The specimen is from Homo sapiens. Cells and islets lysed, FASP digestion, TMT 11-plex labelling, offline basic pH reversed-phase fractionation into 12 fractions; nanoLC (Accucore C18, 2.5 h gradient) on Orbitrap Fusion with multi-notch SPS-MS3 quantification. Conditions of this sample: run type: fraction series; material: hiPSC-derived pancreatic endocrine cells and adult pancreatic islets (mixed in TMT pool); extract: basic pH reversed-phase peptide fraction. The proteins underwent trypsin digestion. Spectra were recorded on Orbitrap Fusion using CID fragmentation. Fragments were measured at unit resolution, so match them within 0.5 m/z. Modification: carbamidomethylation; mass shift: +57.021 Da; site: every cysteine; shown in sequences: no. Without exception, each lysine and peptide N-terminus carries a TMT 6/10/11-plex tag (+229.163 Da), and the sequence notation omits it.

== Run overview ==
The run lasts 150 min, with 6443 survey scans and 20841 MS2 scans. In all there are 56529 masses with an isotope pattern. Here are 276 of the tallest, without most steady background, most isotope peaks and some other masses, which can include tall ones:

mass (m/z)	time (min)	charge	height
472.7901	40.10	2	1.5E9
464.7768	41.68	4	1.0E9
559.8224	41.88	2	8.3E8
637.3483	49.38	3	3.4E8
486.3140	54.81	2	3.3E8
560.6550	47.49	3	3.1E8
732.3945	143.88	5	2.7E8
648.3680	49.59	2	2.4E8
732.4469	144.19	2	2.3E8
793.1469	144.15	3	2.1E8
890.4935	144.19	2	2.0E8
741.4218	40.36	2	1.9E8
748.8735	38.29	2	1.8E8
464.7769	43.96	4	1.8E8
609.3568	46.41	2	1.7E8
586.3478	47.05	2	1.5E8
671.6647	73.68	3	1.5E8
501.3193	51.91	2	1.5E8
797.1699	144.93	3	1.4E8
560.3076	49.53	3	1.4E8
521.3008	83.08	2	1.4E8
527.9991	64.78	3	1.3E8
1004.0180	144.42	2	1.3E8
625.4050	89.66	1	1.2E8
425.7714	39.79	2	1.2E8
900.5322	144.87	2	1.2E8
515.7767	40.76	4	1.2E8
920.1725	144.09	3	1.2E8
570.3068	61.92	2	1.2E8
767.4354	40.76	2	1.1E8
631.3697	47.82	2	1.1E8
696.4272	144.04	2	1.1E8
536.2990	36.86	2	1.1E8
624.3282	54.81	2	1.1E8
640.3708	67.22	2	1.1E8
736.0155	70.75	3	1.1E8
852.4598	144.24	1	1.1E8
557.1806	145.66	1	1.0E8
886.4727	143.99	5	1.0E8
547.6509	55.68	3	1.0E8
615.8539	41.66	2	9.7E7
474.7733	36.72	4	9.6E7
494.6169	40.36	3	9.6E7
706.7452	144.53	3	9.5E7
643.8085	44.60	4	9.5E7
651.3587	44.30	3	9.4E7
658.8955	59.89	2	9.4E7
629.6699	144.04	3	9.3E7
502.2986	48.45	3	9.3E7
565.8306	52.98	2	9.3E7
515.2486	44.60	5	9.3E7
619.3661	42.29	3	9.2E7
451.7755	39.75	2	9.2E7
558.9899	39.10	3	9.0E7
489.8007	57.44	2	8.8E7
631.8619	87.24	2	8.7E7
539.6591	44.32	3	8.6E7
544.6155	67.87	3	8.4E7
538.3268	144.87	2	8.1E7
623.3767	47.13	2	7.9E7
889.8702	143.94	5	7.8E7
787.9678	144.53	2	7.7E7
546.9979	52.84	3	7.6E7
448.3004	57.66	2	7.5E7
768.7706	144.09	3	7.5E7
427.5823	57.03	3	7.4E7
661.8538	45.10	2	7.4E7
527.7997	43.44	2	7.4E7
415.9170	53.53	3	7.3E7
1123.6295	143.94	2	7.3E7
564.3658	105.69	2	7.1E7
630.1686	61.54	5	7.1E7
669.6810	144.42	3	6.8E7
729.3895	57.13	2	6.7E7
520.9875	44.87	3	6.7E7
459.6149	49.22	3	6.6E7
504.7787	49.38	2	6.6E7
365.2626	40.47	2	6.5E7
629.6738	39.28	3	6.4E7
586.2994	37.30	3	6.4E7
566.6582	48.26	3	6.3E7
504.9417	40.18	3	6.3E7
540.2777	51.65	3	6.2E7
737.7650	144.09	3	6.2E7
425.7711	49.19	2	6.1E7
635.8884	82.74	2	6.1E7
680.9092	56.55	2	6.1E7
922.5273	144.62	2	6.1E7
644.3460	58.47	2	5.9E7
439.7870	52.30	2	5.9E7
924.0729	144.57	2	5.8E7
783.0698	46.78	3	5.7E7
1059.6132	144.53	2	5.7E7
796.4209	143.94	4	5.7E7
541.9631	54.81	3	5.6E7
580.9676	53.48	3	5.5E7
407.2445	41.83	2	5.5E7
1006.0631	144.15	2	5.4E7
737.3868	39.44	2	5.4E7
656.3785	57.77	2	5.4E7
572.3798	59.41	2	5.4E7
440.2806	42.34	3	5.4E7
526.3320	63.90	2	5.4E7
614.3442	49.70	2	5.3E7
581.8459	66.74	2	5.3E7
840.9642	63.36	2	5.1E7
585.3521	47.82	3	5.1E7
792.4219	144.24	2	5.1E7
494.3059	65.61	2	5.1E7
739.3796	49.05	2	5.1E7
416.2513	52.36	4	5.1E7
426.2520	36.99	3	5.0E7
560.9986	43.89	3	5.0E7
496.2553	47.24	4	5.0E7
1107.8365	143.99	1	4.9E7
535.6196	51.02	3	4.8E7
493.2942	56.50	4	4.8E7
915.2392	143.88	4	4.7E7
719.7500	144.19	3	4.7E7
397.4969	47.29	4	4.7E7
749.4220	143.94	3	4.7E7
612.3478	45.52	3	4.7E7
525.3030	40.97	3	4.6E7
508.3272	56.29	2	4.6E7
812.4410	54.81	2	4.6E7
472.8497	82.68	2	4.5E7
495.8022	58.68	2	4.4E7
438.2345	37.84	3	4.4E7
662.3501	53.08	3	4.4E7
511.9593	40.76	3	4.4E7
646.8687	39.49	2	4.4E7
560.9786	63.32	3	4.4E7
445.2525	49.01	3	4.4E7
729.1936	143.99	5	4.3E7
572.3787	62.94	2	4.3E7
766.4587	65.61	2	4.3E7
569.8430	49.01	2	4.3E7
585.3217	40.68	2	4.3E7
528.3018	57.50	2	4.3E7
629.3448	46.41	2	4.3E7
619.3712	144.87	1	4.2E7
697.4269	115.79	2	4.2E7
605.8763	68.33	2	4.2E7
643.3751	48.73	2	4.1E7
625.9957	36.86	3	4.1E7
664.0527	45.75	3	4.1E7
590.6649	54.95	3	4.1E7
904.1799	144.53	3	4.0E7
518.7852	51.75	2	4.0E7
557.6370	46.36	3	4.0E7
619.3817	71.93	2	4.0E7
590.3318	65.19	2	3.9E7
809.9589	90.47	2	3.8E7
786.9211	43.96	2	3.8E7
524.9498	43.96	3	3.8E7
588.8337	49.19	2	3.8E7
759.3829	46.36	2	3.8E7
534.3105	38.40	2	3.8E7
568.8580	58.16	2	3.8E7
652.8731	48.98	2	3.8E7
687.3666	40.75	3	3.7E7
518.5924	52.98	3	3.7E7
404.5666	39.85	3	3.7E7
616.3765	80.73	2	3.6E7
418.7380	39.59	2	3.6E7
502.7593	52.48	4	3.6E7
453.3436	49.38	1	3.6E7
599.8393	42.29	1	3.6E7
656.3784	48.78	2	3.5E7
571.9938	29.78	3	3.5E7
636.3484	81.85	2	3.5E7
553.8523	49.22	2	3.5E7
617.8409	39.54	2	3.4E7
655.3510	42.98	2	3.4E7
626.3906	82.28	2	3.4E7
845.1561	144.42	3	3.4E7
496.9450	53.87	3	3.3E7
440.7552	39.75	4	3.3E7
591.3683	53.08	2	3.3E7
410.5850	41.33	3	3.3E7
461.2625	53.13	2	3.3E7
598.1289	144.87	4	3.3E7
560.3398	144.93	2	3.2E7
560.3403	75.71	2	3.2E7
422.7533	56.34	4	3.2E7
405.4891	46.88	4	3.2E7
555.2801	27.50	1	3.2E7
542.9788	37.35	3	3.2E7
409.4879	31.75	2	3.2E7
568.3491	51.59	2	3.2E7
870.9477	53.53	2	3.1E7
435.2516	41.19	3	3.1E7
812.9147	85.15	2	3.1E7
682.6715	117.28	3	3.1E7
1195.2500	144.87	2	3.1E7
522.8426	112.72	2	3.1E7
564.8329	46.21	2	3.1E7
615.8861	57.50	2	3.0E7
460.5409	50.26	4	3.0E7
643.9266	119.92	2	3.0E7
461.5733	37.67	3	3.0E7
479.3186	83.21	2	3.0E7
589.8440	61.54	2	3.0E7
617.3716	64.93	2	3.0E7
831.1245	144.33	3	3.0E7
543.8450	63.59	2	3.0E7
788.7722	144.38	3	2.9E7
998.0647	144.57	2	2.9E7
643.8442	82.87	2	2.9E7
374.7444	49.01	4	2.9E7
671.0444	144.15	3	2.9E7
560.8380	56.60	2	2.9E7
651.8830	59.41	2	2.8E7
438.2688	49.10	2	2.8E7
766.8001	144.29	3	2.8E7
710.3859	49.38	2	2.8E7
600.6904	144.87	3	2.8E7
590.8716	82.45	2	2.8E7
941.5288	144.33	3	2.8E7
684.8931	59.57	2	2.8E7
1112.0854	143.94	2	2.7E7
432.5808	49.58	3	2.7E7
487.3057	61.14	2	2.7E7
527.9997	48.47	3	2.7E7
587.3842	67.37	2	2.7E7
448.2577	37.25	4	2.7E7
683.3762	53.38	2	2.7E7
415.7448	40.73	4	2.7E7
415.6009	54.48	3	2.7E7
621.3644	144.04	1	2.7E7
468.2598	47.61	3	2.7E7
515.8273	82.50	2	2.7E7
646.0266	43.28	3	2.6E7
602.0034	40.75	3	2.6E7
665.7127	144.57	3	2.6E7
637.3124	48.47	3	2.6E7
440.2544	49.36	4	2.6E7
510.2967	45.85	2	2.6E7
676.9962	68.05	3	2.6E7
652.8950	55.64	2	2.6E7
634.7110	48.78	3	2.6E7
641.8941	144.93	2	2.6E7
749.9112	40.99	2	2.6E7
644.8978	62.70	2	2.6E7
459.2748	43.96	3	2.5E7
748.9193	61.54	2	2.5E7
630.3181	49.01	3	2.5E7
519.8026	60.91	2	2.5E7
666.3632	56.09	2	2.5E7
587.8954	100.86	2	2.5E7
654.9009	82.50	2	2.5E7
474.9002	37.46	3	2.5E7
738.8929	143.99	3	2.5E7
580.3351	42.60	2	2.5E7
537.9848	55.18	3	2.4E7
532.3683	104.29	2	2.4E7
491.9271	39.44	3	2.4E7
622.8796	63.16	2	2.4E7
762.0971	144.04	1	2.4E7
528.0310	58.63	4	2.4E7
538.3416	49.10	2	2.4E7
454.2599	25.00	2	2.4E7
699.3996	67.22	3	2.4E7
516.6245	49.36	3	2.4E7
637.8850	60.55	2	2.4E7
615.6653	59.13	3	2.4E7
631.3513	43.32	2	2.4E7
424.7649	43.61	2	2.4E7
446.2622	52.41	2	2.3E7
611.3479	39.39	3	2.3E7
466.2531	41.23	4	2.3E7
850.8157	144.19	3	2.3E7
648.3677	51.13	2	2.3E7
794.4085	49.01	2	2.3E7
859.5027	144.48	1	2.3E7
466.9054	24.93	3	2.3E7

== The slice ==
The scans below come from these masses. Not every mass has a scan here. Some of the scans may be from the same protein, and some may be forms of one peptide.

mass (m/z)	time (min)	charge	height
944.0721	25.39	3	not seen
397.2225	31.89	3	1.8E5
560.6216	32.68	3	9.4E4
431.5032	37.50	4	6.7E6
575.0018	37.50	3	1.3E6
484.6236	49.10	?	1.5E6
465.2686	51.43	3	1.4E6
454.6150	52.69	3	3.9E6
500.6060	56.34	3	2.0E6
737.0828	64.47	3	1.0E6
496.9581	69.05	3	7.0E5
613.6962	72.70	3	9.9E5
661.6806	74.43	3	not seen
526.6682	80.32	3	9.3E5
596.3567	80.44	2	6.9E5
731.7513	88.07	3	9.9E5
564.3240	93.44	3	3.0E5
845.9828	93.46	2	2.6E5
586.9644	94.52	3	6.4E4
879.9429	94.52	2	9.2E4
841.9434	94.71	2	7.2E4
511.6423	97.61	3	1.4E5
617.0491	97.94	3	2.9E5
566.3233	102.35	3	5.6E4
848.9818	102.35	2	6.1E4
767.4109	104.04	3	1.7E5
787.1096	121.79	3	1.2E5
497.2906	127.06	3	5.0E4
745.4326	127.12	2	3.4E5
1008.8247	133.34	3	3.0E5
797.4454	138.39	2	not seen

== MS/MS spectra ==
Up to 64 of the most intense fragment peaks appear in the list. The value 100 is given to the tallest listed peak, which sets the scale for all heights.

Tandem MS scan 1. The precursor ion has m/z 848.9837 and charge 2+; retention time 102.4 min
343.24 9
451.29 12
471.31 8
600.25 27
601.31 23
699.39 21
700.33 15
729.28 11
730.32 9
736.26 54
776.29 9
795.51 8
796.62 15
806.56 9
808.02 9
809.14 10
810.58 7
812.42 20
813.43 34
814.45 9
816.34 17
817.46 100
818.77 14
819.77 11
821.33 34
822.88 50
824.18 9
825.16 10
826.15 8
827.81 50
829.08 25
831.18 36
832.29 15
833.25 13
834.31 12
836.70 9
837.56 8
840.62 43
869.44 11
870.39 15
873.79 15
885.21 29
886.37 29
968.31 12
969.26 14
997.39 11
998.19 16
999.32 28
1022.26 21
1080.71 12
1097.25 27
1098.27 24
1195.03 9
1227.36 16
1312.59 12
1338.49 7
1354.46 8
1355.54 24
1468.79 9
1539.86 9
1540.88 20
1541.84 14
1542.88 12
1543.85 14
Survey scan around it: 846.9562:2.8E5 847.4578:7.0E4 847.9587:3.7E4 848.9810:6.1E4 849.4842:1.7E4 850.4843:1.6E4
Annotated peaks:
885.21 → y10
600.25 → b3
699.39 → b4
812.42 → b5
968.31 → b7
729.28 → y8
869.44 → b6
343.24 → b1
471.31 → b2
795.51 → b5-NH3
1354.46 → y14
810.58 → y9-H2O
Leading candidate: LQEVLGVQTGGPGGR
Confidence in the match: high, 99%
Source protein: Dual specificity tyrosine-phosphorylation-regulated kinase 1B (DYRK1B, Q9Y463)

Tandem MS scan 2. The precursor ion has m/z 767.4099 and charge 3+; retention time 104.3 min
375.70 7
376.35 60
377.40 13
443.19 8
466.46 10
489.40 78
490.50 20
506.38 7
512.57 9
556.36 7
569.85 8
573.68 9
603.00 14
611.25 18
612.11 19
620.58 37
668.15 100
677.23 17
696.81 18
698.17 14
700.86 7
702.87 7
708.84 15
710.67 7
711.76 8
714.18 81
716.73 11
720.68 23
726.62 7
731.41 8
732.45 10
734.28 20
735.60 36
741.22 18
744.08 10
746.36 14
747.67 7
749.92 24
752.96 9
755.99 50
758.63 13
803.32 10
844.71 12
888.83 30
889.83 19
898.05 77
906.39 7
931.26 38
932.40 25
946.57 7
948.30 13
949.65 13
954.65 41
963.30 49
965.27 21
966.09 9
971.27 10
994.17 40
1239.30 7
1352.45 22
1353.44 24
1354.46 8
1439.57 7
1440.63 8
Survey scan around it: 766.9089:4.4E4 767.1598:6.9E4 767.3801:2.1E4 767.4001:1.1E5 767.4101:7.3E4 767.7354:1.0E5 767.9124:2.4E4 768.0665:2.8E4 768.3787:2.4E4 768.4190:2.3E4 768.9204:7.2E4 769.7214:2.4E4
Annotated peaks: none made
Leading candidate: no peptide assigned

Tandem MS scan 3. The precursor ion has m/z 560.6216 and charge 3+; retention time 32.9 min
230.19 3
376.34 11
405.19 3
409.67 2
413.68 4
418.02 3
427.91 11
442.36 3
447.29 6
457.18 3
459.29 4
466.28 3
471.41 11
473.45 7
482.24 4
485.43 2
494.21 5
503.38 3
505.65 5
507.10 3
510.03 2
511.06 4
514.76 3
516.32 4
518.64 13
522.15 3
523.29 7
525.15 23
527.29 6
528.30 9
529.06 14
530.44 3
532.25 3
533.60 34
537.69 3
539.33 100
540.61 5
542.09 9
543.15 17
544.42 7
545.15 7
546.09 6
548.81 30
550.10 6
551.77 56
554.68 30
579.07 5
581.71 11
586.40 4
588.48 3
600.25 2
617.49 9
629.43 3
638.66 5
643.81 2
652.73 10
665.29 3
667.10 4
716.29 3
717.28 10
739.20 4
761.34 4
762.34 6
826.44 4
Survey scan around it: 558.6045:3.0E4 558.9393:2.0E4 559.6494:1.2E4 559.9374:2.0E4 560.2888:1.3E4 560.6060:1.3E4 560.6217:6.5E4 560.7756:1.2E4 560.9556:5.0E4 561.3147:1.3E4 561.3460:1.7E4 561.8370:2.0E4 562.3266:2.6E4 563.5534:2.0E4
Annotated peaks:
554.68 → parent-H2O^3+
471.41 → b6^2+
427.91 → b5^2+
376.34 → y1
717.28 → b4
523.29 → y2
826.44 → y5
586.40 → b3
Leading candidate: NEIMHSSEM[+15.9949]K
Confidence in the match: high, 99%
Source protein: Uncharacterized protein CXorf38 (CXorf38, Q8TB03)

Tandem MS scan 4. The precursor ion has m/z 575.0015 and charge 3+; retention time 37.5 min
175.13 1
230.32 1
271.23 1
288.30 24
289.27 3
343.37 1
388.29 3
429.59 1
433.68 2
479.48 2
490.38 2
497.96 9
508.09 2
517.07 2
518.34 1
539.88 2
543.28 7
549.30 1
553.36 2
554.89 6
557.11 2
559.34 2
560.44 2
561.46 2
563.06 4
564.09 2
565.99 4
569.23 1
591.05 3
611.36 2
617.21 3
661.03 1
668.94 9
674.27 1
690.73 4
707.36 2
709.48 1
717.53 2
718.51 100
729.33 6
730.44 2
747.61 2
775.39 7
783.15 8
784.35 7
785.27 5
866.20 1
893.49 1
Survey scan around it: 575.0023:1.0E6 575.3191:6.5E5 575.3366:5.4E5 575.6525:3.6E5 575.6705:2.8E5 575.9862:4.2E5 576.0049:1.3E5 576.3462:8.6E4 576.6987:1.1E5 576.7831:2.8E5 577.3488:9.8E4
Annotated peaks:
718.51 → b9^2+
288.30 → y2
497.96 → y6^2+
543.28 → b3
729.33 → b5
690.73 → y10^2+
591.05 → y8^2+
730.44 → b5 13C
Leading candidate: IAEGEHPKDIR
Confidence in the match: high, 99%
Source protein: Dolichyl-diphosphooligosaccharide--protein glycosyltransferase subunit STT3B (STT3B, Q8TCJ2)

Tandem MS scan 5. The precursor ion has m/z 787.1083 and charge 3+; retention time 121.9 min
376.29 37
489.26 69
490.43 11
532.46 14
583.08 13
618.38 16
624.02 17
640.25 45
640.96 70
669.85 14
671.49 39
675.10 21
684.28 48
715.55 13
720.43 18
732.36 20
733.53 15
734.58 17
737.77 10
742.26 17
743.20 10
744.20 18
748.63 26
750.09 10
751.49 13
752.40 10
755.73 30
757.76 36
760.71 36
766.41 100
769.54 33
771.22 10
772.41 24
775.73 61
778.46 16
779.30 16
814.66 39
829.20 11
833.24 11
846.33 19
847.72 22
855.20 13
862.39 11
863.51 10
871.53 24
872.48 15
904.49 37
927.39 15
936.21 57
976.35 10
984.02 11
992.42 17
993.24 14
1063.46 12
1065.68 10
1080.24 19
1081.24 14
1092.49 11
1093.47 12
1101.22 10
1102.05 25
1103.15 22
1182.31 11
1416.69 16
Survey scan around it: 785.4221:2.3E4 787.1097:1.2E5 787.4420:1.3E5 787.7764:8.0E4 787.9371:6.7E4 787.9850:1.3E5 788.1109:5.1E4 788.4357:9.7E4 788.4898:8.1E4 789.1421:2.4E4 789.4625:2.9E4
Annotated peaks:
489.26 → y2
936.21 → b12^2+
684.28 → b8^2+
640.25 → b7^2+
814.66 → b10^2+
376.29 → y1
757.76 → b9^2+
871.53 → b11^2+
732.36 → y4
846.33 → y5
992.42 → b13^2+
734.58 → b2
618.38 → y3
583.08 → b6^2+
1063.46 → b5 or y7-NH3
862.39 → b11-H2O^2+
490.43 → y2 13C
976.35 → b4 or y6-NH3
Leading candidate: KFLESTDSFNNELK
Confidence in the match: high, 99%
Source protein: SWI/SNF-related matrix-associated actin-dependent regulator of chromatin subfamily E member 1 (SMARCE1, Q969G3)

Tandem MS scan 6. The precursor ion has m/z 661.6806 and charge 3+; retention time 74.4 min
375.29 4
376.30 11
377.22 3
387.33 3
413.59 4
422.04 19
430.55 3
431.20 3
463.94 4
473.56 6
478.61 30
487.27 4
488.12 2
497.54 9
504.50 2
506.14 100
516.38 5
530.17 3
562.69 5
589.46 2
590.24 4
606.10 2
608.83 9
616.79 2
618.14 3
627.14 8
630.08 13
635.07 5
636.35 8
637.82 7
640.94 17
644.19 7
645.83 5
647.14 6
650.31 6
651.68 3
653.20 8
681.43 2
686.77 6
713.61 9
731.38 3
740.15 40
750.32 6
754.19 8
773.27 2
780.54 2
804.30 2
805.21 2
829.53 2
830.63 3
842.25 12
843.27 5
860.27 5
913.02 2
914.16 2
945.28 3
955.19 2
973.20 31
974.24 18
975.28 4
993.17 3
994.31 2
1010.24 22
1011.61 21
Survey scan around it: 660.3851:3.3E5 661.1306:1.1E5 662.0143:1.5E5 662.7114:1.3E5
Annotated peaks:
506.14 → y6^2+
740.15 → b11^2+
973.20 → b7
1010.24 → y6
974.24 → b7 13C
842.25 → b6-H2O
376.30 → y1
636.35 → y3
644.19 → b4
750.32 → y4
843.27 → b6-H2O 13C
860.27 → b6
377.22 → y1 13C
773.27 → b5
Leading candidate: SAQQESLPYNMEK
Confidence in the match: high, 99%
Source protein: Transport and Golgi organization protein 1 homolog (MIA3, Q5JRA6)

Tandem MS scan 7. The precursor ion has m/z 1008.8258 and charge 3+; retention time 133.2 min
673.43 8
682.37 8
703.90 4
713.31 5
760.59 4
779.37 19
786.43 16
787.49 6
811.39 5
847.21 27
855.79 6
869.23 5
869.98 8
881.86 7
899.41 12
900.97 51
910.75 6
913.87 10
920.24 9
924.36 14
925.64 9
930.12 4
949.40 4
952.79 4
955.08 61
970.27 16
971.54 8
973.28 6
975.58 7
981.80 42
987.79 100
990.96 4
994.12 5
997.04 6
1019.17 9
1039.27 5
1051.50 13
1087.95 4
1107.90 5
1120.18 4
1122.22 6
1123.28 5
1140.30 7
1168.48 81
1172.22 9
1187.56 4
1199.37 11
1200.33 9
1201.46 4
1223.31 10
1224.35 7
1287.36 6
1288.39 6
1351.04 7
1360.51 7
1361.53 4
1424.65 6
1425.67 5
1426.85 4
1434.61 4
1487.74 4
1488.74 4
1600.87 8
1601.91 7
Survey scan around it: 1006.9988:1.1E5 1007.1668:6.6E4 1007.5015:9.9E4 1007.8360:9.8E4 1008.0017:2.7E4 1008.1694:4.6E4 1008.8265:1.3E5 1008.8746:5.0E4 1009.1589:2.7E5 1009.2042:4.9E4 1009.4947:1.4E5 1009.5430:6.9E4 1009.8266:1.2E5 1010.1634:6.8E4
Annotated peaks:
1168.48 → y10-H2O
786.43 → b5
924.36 → y8
1051.50 → b17^2+
899.41 → b6
1199.37 → b10
913.87 → y15^2+
920.24 → b15^2+
1019.17 → y18-H2O^2+
1172.22 → b19^2+
1200.33 → b10 13C
682.37 → y6
673.43 → b4
1600.87 → b13
1601.91 → b13 13C
1424.65 → y12
787.49 → b5 13C
811.39 → y7
1487.74 → b12
1120.18 → y20^2+
1488.74 → b12 13C
Leading candidate: ENSLILAGGDCQLHTM[+15.9949]DLETGTFTR
Confidence in the match: high, 99%
Source protein: THO complex subunit 6 (THOC6, Q86W42)

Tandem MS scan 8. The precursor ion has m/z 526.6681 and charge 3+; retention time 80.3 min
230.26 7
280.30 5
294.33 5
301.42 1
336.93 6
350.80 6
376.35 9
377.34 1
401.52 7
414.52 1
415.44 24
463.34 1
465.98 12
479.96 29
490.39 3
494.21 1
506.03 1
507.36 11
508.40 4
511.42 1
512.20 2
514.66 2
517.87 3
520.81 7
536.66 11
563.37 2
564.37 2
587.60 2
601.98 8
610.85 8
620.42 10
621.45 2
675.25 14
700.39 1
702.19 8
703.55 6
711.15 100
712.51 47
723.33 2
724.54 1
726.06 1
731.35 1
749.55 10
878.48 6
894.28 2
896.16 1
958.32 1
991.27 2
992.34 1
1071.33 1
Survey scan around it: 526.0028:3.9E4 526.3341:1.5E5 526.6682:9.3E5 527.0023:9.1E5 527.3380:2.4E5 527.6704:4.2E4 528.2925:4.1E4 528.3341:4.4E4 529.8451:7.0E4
Annotated peaks:
479.96 → b4^2+
415.44 → b3^2+
536.66 → b5^2+
507.36 → y2
749.55 → y4
620.42 → y3
376.35 → y1
601.98 → b6^2+
520.81 → parent-H2O^3+
878.48 → y5
350.80 → b2^2+
294.33 → b1^2+
508.40 → y2 13C
490.39 → y2-NH3
587.60 → b1
621.45 → y3 13C
377.34 → y1 13C
Leading candidate: KLEELMK
Confidence in the match: fairly high, 90%
Other contenders: KIEELMK (very low, 10%)
The I/L forms fit the peaks equally well.
Source protein: Heat shock protein 105 kDa (HSPH1, Q92598) (or a close relative)

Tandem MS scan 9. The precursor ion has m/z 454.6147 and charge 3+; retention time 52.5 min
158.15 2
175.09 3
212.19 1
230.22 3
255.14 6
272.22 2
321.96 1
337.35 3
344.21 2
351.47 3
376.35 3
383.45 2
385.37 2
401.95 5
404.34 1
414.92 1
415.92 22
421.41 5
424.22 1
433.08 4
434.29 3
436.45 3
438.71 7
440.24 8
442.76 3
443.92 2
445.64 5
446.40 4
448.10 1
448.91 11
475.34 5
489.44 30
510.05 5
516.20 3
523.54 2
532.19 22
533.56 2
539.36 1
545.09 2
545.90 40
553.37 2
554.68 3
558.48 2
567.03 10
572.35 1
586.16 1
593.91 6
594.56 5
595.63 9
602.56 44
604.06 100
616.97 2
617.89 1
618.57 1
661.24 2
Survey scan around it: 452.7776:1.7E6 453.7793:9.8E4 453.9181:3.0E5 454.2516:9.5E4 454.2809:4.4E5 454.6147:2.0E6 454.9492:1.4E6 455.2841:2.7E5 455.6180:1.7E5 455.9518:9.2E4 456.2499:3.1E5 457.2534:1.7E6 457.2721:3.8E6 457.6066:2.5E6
Annotated peaks:
545.90 → b5^2+
489.44 → b4^2+
532.19 → y4
415.92 → b3^2+
448.91 → parent-H2O^3+
594.56 → b6^2+
510.05 → y6^2+
175.09 → y1
661.24 → y5
272.22 → y2
Leading candidate: NKEFLPR
Confidence in the match: high, 99%
Source protein: WD repeat-containing protein 75 (WDR75, Q8IWA0)

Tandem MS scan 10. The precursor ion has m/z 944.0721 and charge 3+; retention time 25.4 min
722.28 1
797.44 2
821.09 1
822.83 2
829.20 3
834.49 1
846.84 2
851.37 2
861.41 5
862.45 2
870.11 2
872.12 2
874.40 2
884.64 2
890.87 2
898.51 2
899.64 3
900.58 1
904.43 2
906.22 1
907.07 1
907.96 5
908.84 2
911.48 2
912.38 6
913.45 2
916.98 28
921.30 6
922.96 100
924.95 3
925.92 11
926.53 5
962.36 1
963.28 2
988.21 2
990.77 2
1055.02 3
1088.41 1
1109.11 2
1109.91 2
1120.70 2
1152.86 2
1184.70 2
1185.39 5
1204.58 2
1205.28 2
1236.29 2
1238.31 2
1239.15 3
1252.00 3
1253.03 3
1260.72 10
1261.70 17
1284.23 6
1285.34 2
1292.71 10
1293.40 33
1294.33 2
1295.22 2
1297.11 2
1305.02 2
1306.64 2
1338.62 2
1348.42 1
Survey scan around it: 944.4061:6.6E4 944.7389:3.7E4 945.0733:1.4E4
Annotated peaks:
1293.40 → b19^2+
916.98 → b13-H2O^2+
925.92 → b13^2+
861.41 → b12^2+
1055.02 → b15^2+
Leading candidate: ESRQEEM[+15.9949]NSQQEEEEMETDAR
Confidence in the match: high, 99%
Source protein: Splicing factor 3B subunit 2 (SF3B2, Q13435)

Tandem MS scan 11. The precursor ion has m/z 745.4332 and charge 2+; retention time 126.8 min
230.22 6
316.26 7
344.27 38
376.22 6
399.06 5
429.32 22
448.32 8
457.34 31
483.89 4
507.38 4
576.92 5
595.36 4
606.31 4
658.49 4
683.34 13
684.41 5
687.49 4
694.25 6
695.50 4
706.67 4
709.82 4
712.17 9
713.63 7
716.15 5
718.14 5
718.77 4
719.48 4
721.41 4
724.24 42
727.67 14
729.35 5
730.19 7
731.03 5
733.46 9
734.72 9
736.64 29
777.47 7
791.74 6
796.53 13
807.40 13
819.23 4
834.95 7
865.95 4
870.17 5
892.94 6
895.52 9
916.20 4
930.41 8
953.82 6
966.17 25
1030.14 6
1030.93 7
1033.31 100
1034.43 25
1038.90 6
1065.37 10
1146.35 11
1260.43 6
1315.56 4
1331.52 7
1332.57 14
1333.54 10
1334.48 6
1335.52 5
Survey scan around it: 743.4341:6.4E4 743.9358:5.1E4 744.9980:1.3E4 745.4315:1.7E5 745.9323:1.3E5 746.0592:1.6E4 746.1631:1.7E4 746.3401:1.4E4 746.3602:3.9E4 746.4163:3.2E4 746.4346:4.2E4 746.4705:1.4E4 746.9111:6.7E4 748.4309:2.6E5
Annotated peaks:
1033.31 → y9
344.27 → b1
457.34 → b2
736.64 → parent-H2O^2+
1034.43 → y9 13C
429.32 → a2
807.40 → y7
683.34 → b4
796.53 → b5
1146.35 → y10
1065.37 → b8
895.52 → b6
316.26 → a1
694.25 → y6
684.41 → b4 13C
1315.56 → b10
595.36 → y5
Leading candidate: NIPEIVAVYSR
Confidence in the match: high, 99%
Source protein: Uncharacterized protein CXorf38 (CXorf38, Q8TB03)

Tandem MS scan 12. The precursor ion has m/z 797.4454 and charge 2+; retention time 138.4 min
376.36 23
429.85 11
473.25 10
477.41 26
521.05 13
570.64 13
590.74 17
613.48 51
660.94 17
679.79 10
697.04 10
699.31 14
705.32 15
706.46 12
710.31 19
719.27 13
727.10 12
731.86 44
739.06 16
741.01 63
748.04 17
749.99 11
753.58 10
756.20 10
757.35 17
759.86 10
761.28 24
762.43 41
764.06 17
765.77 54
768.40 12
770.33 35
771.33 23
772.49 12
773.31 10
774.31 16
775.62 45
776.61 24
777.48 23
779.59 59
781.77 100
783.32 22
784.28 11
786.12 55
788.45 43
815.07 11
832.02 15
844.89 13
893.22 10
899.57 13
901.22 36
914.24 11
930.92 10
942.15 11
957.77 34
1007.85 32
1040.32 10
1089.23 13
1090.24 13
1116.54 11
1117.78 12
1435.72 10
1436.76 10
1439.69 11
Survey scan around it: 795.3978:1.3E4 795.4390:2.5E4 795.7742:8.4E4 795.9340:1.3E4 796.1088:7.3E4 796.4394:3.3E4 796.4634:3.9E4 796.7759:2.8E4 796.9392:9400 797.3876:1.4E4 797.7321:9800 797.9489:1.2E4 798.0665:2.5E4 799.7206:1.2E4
Annotated peaks:
779.59 → y4
788.45 → parent-H2O^2+
477.41 → a2
376.36 → y1
Leading candidate: FQFYFQQK
Confidence in the match: medium, 75%
Other contenders: something unlisted (very low, 25%)
Source protein: Choline/ethanolamine kinase (CHKB, Q9Y259), if the peptide is right

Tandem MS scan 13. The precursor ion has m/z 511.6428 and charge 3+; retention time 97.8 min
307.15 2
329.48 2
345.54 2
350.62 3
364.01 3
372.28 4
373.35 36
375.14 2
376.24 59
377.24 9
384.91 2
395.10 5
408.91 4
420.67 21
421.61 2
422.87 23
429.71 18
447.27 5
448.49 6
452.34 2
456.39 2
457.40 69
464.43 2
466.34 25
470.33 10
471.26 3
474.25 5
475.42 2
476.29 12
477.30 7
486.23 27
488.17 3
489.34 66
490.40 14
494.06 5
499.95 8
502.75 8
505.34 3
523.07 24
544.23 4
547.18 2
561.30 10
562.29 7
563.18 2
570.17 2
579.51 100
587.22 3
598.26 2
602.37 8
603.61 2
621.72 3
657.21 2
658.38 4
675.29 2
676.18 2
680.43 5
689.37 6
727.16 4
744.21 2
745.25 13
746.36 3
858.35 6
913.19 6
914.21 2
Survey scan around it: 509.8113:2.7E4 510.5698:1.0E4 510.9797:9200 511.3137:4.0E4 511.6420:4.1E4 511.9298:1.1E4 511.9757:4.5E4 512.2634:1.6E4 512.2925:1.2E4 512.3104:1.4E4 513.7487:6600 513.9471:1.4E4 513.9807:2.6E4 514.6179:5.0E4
Annotated peaks:
579.51 → b9^2+
457.40 → b7-H2O^2+
489.34 → y2
376.24 → y1
373.35 → b5^2+
466.34 → b7^2+
523.07 → b8^2+
422.87 → b6^2+
490.40 → y2 13C
745.25 → b5
377.24 → y1 13C
602.37 → y3
689.37 → y4
372.28 → b2
746.36 → b5 13C
598.26 → b4
Leading candidate: AAPEM[+15.9949]VSLLK
Confidence in the match: high, 99%
Source protein: Glutaryl-CoA dehydrogenase, mitochondrial (GCDH, Q92947)

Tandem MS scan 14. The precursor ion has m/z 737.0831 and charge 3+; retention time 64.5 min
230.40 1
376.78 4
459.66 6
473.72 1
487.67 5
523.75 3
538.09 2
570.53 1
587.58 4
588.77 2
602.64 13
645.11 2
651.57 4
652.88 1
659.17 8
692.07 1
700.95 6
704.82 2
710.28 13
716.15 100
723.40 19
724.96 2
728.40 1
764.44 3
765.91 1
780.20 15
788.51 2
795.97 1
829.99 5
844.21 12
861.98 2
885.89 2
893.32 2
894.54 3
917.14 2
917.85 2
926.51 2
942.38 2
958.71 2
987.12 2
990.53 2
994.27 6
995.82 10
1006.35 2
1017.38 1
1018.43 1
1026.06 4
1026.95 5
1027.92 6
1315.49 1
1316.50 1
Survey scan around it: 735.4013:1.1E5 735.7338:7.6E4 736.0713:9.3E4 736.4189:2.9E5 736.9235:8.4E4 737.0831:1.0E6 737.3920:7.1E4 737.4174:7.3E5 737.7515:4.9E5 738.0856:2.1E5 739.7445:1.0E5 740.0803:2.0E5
Annotated peaks:
723.40 → b8^2+
780.20 → b9^2+
602.64 → b6^2+
844.21 → b10^2+
659.17 → b7^2+
651.57 → y3
764.44 → y4
538.09 → b5^2+
Leading candidate: QEKETELELQM[+15.9949]K
Confidence in the match: high, 99%
Source protein: WD repeat-containing protein 75 (WDR75, Q8IWA0)

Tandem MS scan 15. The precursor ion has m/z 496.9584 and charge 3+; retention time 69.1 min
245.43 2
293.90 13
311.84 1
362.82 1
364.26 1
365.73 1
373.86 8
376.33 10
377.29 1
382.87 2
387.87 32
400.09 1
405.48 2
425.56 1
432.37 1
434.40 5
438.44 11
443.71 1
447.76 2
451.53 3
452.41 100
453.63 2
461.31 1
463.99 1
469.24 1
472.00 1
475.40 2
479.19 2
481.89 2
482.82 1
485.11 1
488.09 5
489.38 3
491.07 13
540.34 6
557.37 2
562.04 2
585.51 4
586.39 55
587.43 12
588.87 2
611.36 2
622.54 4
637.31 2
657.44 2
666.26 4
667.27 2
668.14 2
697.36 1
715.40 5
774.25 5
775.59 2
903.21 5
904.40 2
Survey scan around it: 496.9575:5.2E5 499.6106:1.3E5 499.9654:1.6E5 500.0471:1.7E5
Annotated peaks:
452.41 → b5^2+
586.39 → y3
387.87 → b4^2+
491.07 → parent-H2O^3+
293.90 → y3^2+
587.43 → y3 13C
376.33 → y1
540.34 → b2
715.40 → y4
774.25 → b4
489.38 → y2
637.31 → b3
475.40 → y6^2+
Leading candidate: FYPHEPLK
Confidence in the match: high, 99%
Source protein: FERM domain-containing protein 3 (FRMD3, A2A2Y4)

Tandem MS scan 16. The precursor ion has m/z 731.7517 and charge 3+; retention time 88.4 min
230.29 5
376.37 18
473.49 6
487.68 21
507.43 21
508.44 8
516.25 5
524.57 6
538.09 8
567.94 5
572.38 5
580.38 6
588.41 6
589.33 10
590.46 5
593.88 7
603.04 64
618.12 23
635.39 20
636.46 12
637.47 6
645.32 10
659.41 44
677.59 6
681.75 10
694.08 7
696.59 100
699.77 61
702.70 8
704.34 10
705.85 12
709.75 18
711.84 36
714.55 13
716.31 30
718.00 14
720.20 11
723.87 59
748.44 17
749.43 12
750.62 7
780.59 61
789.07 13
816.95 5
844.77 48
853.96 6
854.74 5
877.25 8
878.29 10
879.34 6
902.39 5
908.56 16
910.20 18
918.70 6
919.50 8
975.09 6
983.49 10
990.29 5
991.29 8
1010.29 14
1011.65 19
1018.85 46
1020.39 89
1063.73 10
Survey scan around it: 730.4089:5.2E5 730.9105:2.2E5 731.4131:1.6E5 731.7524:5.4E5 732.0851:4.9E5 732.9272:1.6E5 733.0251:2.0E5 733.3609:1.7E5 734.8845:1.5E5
Against scan 14, this peptide measures about 15.99 Da lighter. Shared peaks include that scan's b5^2+ and b8^2+. Moved by the same mass: that scan's y3 to 635.39, y4 to 748.44.
Annotated peaks:
723.87 → b8^2+
507.43 → y2
635.39 → y3
376.37 → y1
748.44 → y4
714.55 → b8-H2O^2+
508.44 → y2 13C
538.09 → b5^2+
918.70 → y11^2+
853.96 → y10^2+
Leading candidate: QEKETELELQMK
Confidence in the match: high, 99%
Source protein: WD repeat-containing protein 75 (WDR75, Q8IWA0)

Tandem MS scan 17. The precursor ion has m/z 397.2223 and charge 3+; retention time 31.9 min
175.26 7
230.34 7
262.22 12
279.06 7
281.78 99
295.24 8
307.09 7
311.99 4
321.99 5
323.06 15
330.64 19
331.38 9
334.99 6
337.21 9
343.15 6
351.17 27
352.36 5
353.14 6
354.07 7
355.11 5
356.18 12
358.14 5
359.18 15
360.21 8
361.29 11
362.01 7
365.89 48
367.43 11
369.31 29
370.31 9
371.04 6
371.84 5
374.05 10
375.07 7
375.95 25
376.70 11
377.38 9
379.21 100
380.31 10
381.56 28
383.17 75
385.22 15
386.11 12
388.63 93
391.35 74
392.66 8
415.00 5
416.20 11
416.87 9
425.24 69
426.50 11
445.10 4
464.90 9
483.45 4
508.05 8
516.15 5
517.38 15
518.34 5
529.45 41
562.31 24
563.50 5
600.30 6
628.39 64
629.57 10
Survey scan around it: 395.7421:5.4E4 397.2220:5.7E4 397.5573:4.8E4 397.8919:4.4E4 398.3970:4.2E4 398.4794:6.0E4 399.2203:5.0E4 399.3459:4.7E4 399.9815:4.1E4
Annotated peaks:
281.78 → y4^2+
383.17 → b5^2+
391.35 → parent-H2O^3+
425.24 → y3
628.39 → b4
529.45 → b3
562.31 → y4
359.18 → b1
262.22 → y2
416.20 → y7^2+
629.57 → b4 13C
331.38 → y5^2+
464.90 → b6^2+
175.26 → y1
563.50 → y4 13C
Leading candidate: ELGVHYSR
Confidence in the match: high, 98%
Source protein: Arf-GAP with SH3 domain, ANK repeat and PH domain-containing protein 2 (ASAP2, O43150)

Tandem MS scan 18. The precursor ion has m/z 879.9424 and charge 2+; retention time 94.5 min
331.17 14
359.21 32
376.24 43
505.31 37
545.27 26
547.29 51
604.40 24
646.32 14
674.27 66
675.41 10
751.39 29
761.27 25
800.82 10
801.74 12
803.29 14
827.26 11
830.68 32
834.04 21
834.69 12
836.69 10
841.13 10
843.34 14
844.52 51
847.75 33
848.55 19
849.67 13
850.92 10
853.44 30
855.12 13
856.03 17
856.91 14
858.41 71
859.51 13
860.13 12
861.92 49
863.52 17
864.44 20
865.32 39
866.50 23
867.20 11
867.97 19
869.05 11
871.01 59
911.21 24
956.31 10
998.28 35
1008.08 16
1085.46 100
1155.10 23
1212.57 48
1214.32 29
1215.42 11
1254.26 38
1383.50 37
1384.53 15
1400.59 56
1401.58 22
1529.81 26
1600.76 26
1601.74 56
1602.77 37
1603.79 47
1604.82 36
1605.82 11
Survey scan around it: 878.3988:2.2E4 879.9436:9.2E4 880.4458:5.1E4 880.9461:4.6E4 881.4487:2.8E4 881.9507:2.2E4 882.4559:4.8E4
Annotated peaks:
1085.46 → y7
674.27 → b3
871.01 → parent-H2O^2+
1400.59 → y9
376.24 → y1
505.31 → y2
1383.50 → b9
998.28 → y6
359.21 → b1
751.39 → y4
545.27 → b2
761.27 → b4
604.40 → y3
1401.58 → y9 13C
1384.53 → b9 13C
331.17 → a1
646.32 → a3
675.41 → b3 13C
Leading candidate: EWESSCFVEK
Confidence in the match: high, 99%
Source protein: Proteasome activator complex subunit 4 (PSME4, Q14997)

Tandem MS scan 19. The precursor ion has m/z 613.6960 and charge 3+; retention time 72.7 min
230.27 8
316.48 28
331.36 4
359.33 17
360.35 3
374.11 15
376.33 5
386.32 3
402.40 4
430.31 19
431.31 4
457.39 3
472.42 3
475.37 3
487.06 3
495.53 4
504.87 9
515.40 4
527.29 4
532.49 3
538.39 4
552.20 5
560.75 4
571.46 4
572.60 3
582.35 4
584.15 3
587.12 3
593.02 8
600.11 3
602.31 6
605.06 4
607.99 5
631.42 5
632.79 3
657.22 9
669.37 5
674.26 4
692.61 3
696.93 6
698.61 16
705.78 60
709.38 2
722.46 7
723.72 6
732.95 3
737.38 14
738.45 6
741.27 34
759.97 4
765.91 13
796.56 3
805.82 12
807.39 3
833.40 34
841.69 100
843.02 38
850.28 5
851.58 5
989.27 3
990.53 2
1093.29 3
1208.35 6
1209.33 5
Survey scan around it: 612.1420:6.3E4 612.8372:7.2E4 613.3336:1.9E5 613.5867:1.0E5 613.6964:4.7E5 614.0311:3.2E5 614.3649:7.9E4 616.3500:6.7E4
Annotated peaks:
705.78 → y10^2+
741.27 → y11^2+
833.40 → b11^2+
316.48 → y3^2+
430.31 → b2
359.33 → b1
374.11 → y4^2+
737.38 → b5
657.22 → y9^2+
738.45 → b5 13C
631.42 → y3
527.29 → b3
431.31 → b2 13C
532.49 → y2
360.35 → b1 13C
Leading candidate: EAPPLINEDVKR
Confidence in the match: high, 99%
Source protein: Dolichyl-diphosphooligosaccharide--protein glycosyltransferase subunit 1 (RPN1, P04843)

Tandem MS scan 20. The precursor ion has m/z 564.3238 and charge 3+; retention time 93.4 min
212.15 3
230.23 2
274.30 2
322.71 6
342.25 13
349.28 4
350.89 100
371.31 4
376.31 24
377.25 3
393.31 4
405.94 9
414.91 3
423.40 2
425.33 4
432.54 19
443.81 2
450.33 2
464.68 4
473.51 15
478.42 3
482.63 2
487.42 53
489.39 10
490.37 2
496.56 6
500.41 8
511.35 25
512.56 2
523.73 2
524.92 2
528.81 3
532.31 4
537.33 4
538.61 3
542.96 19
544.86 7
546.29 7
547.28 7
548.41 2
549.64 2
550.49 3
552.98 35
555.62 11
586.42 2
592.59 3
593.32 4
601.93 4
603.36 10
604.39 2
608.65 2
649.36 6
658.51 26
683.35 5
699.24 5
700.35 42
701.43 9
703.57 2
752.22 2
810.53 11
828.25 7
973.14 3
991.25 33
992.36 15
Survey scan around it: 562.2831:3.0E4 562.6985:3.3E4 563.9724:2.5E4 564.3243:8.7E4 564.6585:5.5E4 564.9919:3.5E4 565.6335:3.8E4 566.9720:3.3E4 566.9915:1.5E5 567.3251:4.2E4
Annotated peaks:
350.89 → y4^2+
487.42 → b7-H2O^2+
700.35 → y4
991.25 → b7
658.51 → b10^2+
376.31 → y1
432.54 → y5^2+
992.36 → b7 13C
810.53 → b6-H2O
603.36 → y3
489.39 → y2
701.43 → y4 13C
405.94 → b6-H2O^2+
544.86 → b8^2+
683.35 → y4-NH3
601.93 → b9^2+
393.31 → b1
371.31 → b5^2+
377.25 → y1 13C
450.33 → b2
490.37 → y2 13C
604.39 → y3 13C
Leading candidate: YGPPPSYPNLK
Confidence in the match: high, 99%
Source protein: Splicing factor 3B subunit 2 (SF3B2, Q13435)

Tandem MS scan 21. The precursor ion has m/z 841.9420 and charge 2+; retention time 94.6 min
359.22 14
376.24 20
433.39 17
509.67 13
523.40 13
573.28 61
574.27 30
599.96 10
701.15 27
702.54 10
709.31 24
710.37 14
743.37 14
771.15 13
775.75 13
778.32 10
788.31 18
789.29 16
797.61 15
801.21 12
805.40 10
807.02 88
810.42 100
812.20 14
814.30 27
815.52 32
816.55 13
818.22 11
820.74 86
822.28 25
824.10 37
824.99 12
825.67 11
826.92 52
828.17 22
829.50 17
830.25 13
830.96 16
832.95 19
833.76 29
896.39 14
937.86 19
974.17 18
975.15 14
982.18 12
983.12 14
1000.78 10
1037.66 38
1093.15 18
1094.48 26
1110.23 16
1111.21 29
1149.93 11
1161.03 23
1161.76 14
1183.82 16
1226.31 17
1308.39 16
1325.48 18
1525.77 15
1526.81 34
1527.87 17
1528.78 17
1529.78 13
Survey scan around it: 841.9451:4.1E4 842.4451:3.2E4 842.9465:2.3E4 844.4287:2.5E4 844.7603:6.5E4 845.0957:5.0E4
Annotated peaks:
573.28 → b3
574.27 → b3 13C
701.15 → b4
709.31 → y3
376.24 → y1
832.95 → parent-H2O^2+
788.31 → b5
710.37 → y3 13C
359.22 → b1
523.40 → y2
Leading candidate: EVDQSGEWFK
Confidence in the match: high, 99%
Source protein: MBT domain-containing protein 1 (MBTD1, Q05BQ5)

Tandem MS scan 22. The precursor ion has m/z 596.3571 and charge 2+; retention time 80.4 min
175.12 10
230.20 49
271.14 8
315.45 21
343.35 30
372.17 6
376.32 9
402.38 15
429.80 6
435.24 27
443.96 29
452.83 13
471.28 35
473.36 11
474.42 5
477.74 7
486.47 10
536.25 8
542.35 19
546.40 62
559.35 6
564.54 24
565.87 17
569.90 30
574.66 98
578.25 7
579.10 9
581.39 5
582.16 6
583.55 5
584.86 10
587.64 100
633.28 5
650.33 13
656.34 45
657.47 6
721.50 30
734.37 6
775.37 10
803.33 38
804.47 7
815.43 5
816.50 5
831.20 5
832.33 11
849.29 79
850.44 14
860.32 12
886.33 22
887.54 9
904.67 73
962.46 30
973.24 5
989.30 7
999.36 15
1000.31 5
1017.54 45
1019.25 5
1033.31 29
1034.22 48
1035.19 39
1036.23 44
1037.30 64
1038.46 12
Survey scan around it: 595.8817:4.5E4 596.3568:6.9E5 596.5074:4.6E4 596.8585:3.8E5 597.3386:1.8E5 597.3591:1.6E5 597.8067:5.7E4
Annotated peaks:
587.64 → parent-H2O^2+
849.29 → y7
904.67 → b6
656.34 → b4
1017.54 → b7
803.33 → b5
471.28 → b2
721.50 → y6
343.35 → b1
886.33 → b6-H2O
542.35 → b3
850.44 → y7 13C
650.33 → y5
832.33 → y7-NH3
175.12 → y1
536.25 → y4
271.14 → y2-NH3
804.47 → b5 13C
657.47 → b4 13C
372.17 → y3-NH3
633.28 → y5-NH3
Leading candidate: LQANFTIR
Confidence in the match: high, 99%
Source protein: tRNA (guanine(26)-N(2))-dimethyltransferase (TRMT1, Q9NXH9)

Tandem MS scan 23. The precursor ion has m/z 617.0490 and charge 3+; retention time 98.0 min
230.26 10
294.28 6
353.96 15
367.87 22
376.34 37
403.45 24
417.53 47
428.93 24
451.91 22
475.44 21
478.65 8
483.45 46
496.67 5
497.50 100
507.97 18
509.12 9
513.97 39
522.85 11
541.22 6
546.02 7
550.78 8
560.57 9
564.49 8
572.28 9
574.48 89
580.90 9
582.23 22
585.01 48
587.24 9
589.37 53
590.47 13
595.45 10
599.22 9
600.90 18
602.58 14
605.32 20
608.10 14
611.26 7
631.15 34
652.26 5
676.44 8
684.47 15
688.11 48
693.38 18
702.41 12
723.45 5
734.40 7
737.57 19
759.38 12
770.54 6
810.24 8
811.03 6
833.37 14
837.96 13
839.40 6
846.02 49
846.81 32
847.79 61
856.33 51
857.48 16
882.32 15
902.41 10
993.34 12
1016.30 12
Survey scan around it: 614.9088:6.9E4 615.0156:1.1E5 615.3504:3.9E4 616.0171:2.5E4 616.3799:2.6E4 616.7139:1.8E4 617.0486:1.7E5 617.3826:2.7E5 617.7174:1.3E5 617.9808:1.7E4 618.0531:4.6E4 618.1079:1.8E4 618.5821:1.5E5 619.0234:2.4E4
Annotated peaks:
497.50 → b4^2+
574.48 → b6^2+
589.37 → y3
856.33 → y6
688.11 → b8^2+
417.53 → b3^2+
376.34 → y1
631.15 → b7^2+
428.93 → y6^2+
367.87 → b2^2+
475.44 → y2
737.57 → b9^2+
857.48 → y6 13C
684.47 → y4-H2O
590.47 → y3 13C
759.38 → y5
702.41 → y4
734.40 → b2
611.26 → parent-H2O^3+
546.02 → b5^2+
294.28 → b1^2+
Leading candidate: KFVCPGINVK
Confidence in the match: high, 99%
Source protein: Glucocorticoid modulatory element-binding protein 1 (GMEB1, Q9Y692) (or a close relative)

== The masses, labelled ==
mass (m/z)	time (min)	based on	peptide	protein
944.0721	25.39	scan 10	ESRQEEM[+15.9949]NSQQEEEEMETDAR	SF3B2
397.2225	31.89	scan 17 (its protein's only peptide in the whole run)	ELGVHYSR	ASAP2 (rests on one peptide)
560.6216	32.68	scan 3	NEIMHSSEM[+15.9949]K	CXorf38
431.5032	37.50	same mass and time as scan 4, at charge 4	IAEGEHPKDIR	STT3B
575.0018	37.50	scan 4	IAEGEHPKDIR	STT3B
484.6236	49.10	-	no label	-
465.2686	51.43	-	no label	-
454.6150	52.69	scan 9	NKEFLPR	WDR75
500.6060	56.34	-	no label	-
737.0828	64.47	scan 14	QEKETELELQM[+15.9949]K	WDR75
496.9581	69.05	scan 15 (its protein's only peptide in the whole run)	FYPHEPLK	FRMD3 (rests on one peptide)
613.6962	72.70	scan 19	EAPPLINEDVKR	RPN1
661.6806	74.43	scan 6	SAQQESLPYNMEK	MIA3
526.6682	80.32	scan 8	KLEELMK	HSPH1 (or a close relative)
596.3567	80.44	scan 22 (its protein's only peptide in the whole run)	LQANFTIR	TRMT1 (rests on one peptide)
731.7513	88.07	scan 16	QEKETELELQMK	WDR75
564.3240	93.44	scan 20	YGPPPSYPNLK	SF3B2
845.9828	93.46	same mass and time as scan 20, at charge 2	YGPPPSYPNLK	SF3B2
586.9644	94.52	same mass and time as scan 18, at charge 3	EWESSCFVEK	PSME4
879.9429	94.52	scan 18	EWESSCFVEK	PSME4
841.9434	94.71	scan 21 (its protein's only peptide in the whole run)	EVDQSGEWFK	MBTD1 (rests on one peptide)
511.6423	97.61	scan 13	AAPEM[+15.9949]VSLLK	GCDH
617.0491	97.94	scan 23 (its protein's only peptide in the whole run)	KFVCPGINVK	GMEB1 (or a close relative) (rests on one peptide)
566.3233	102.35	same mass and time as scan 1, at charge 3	LQEVLGVQTGGPGGR	DYRK1B
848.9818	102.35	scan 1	LQEVLGVQTGGPGGR	DYRK1B
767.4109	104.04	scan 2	no label	-
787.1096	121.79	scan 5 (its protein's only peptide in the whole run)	KFLESTDSFNNELK	SMARCE1 (rests on one peptide)
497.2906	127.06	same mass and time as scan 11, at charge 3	NIPEIVAVYSR	CXorf38
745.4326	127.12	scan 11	NIPEIVAVYSR	CXorf38
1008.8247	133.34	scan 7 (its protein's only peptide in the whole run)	ENSLILAGGDCQLHTM[+15.9949]DLETGTFTR	THOC6 (rests on one peptide)
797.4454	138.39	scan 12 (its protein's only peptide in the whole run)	FQFYFQQK (uncertain)	CHKB, if the peptide is right (rests on one peptide)

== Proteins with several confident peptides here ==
- Scans 3 and 11: 2 peptides of Uncharacterized protein CXorf38 (CXorf38, Q8TB03). These scans cover residues 163-172 and 194-204 of its 319 residues.
- Scans 9, 14 and 16: 2 peptides of WD repeat-containing protein 75 (WDR75, Q8IWA0). These scans cover residues 282-288 and 409-420 of its 830 residues.
- Scans 10 and 20: 2 peptides of Splicing factor 3B subunit 2 (SF3B2, Q13435). These scans cover residues 281-301 and 639-649 of its 895 residues.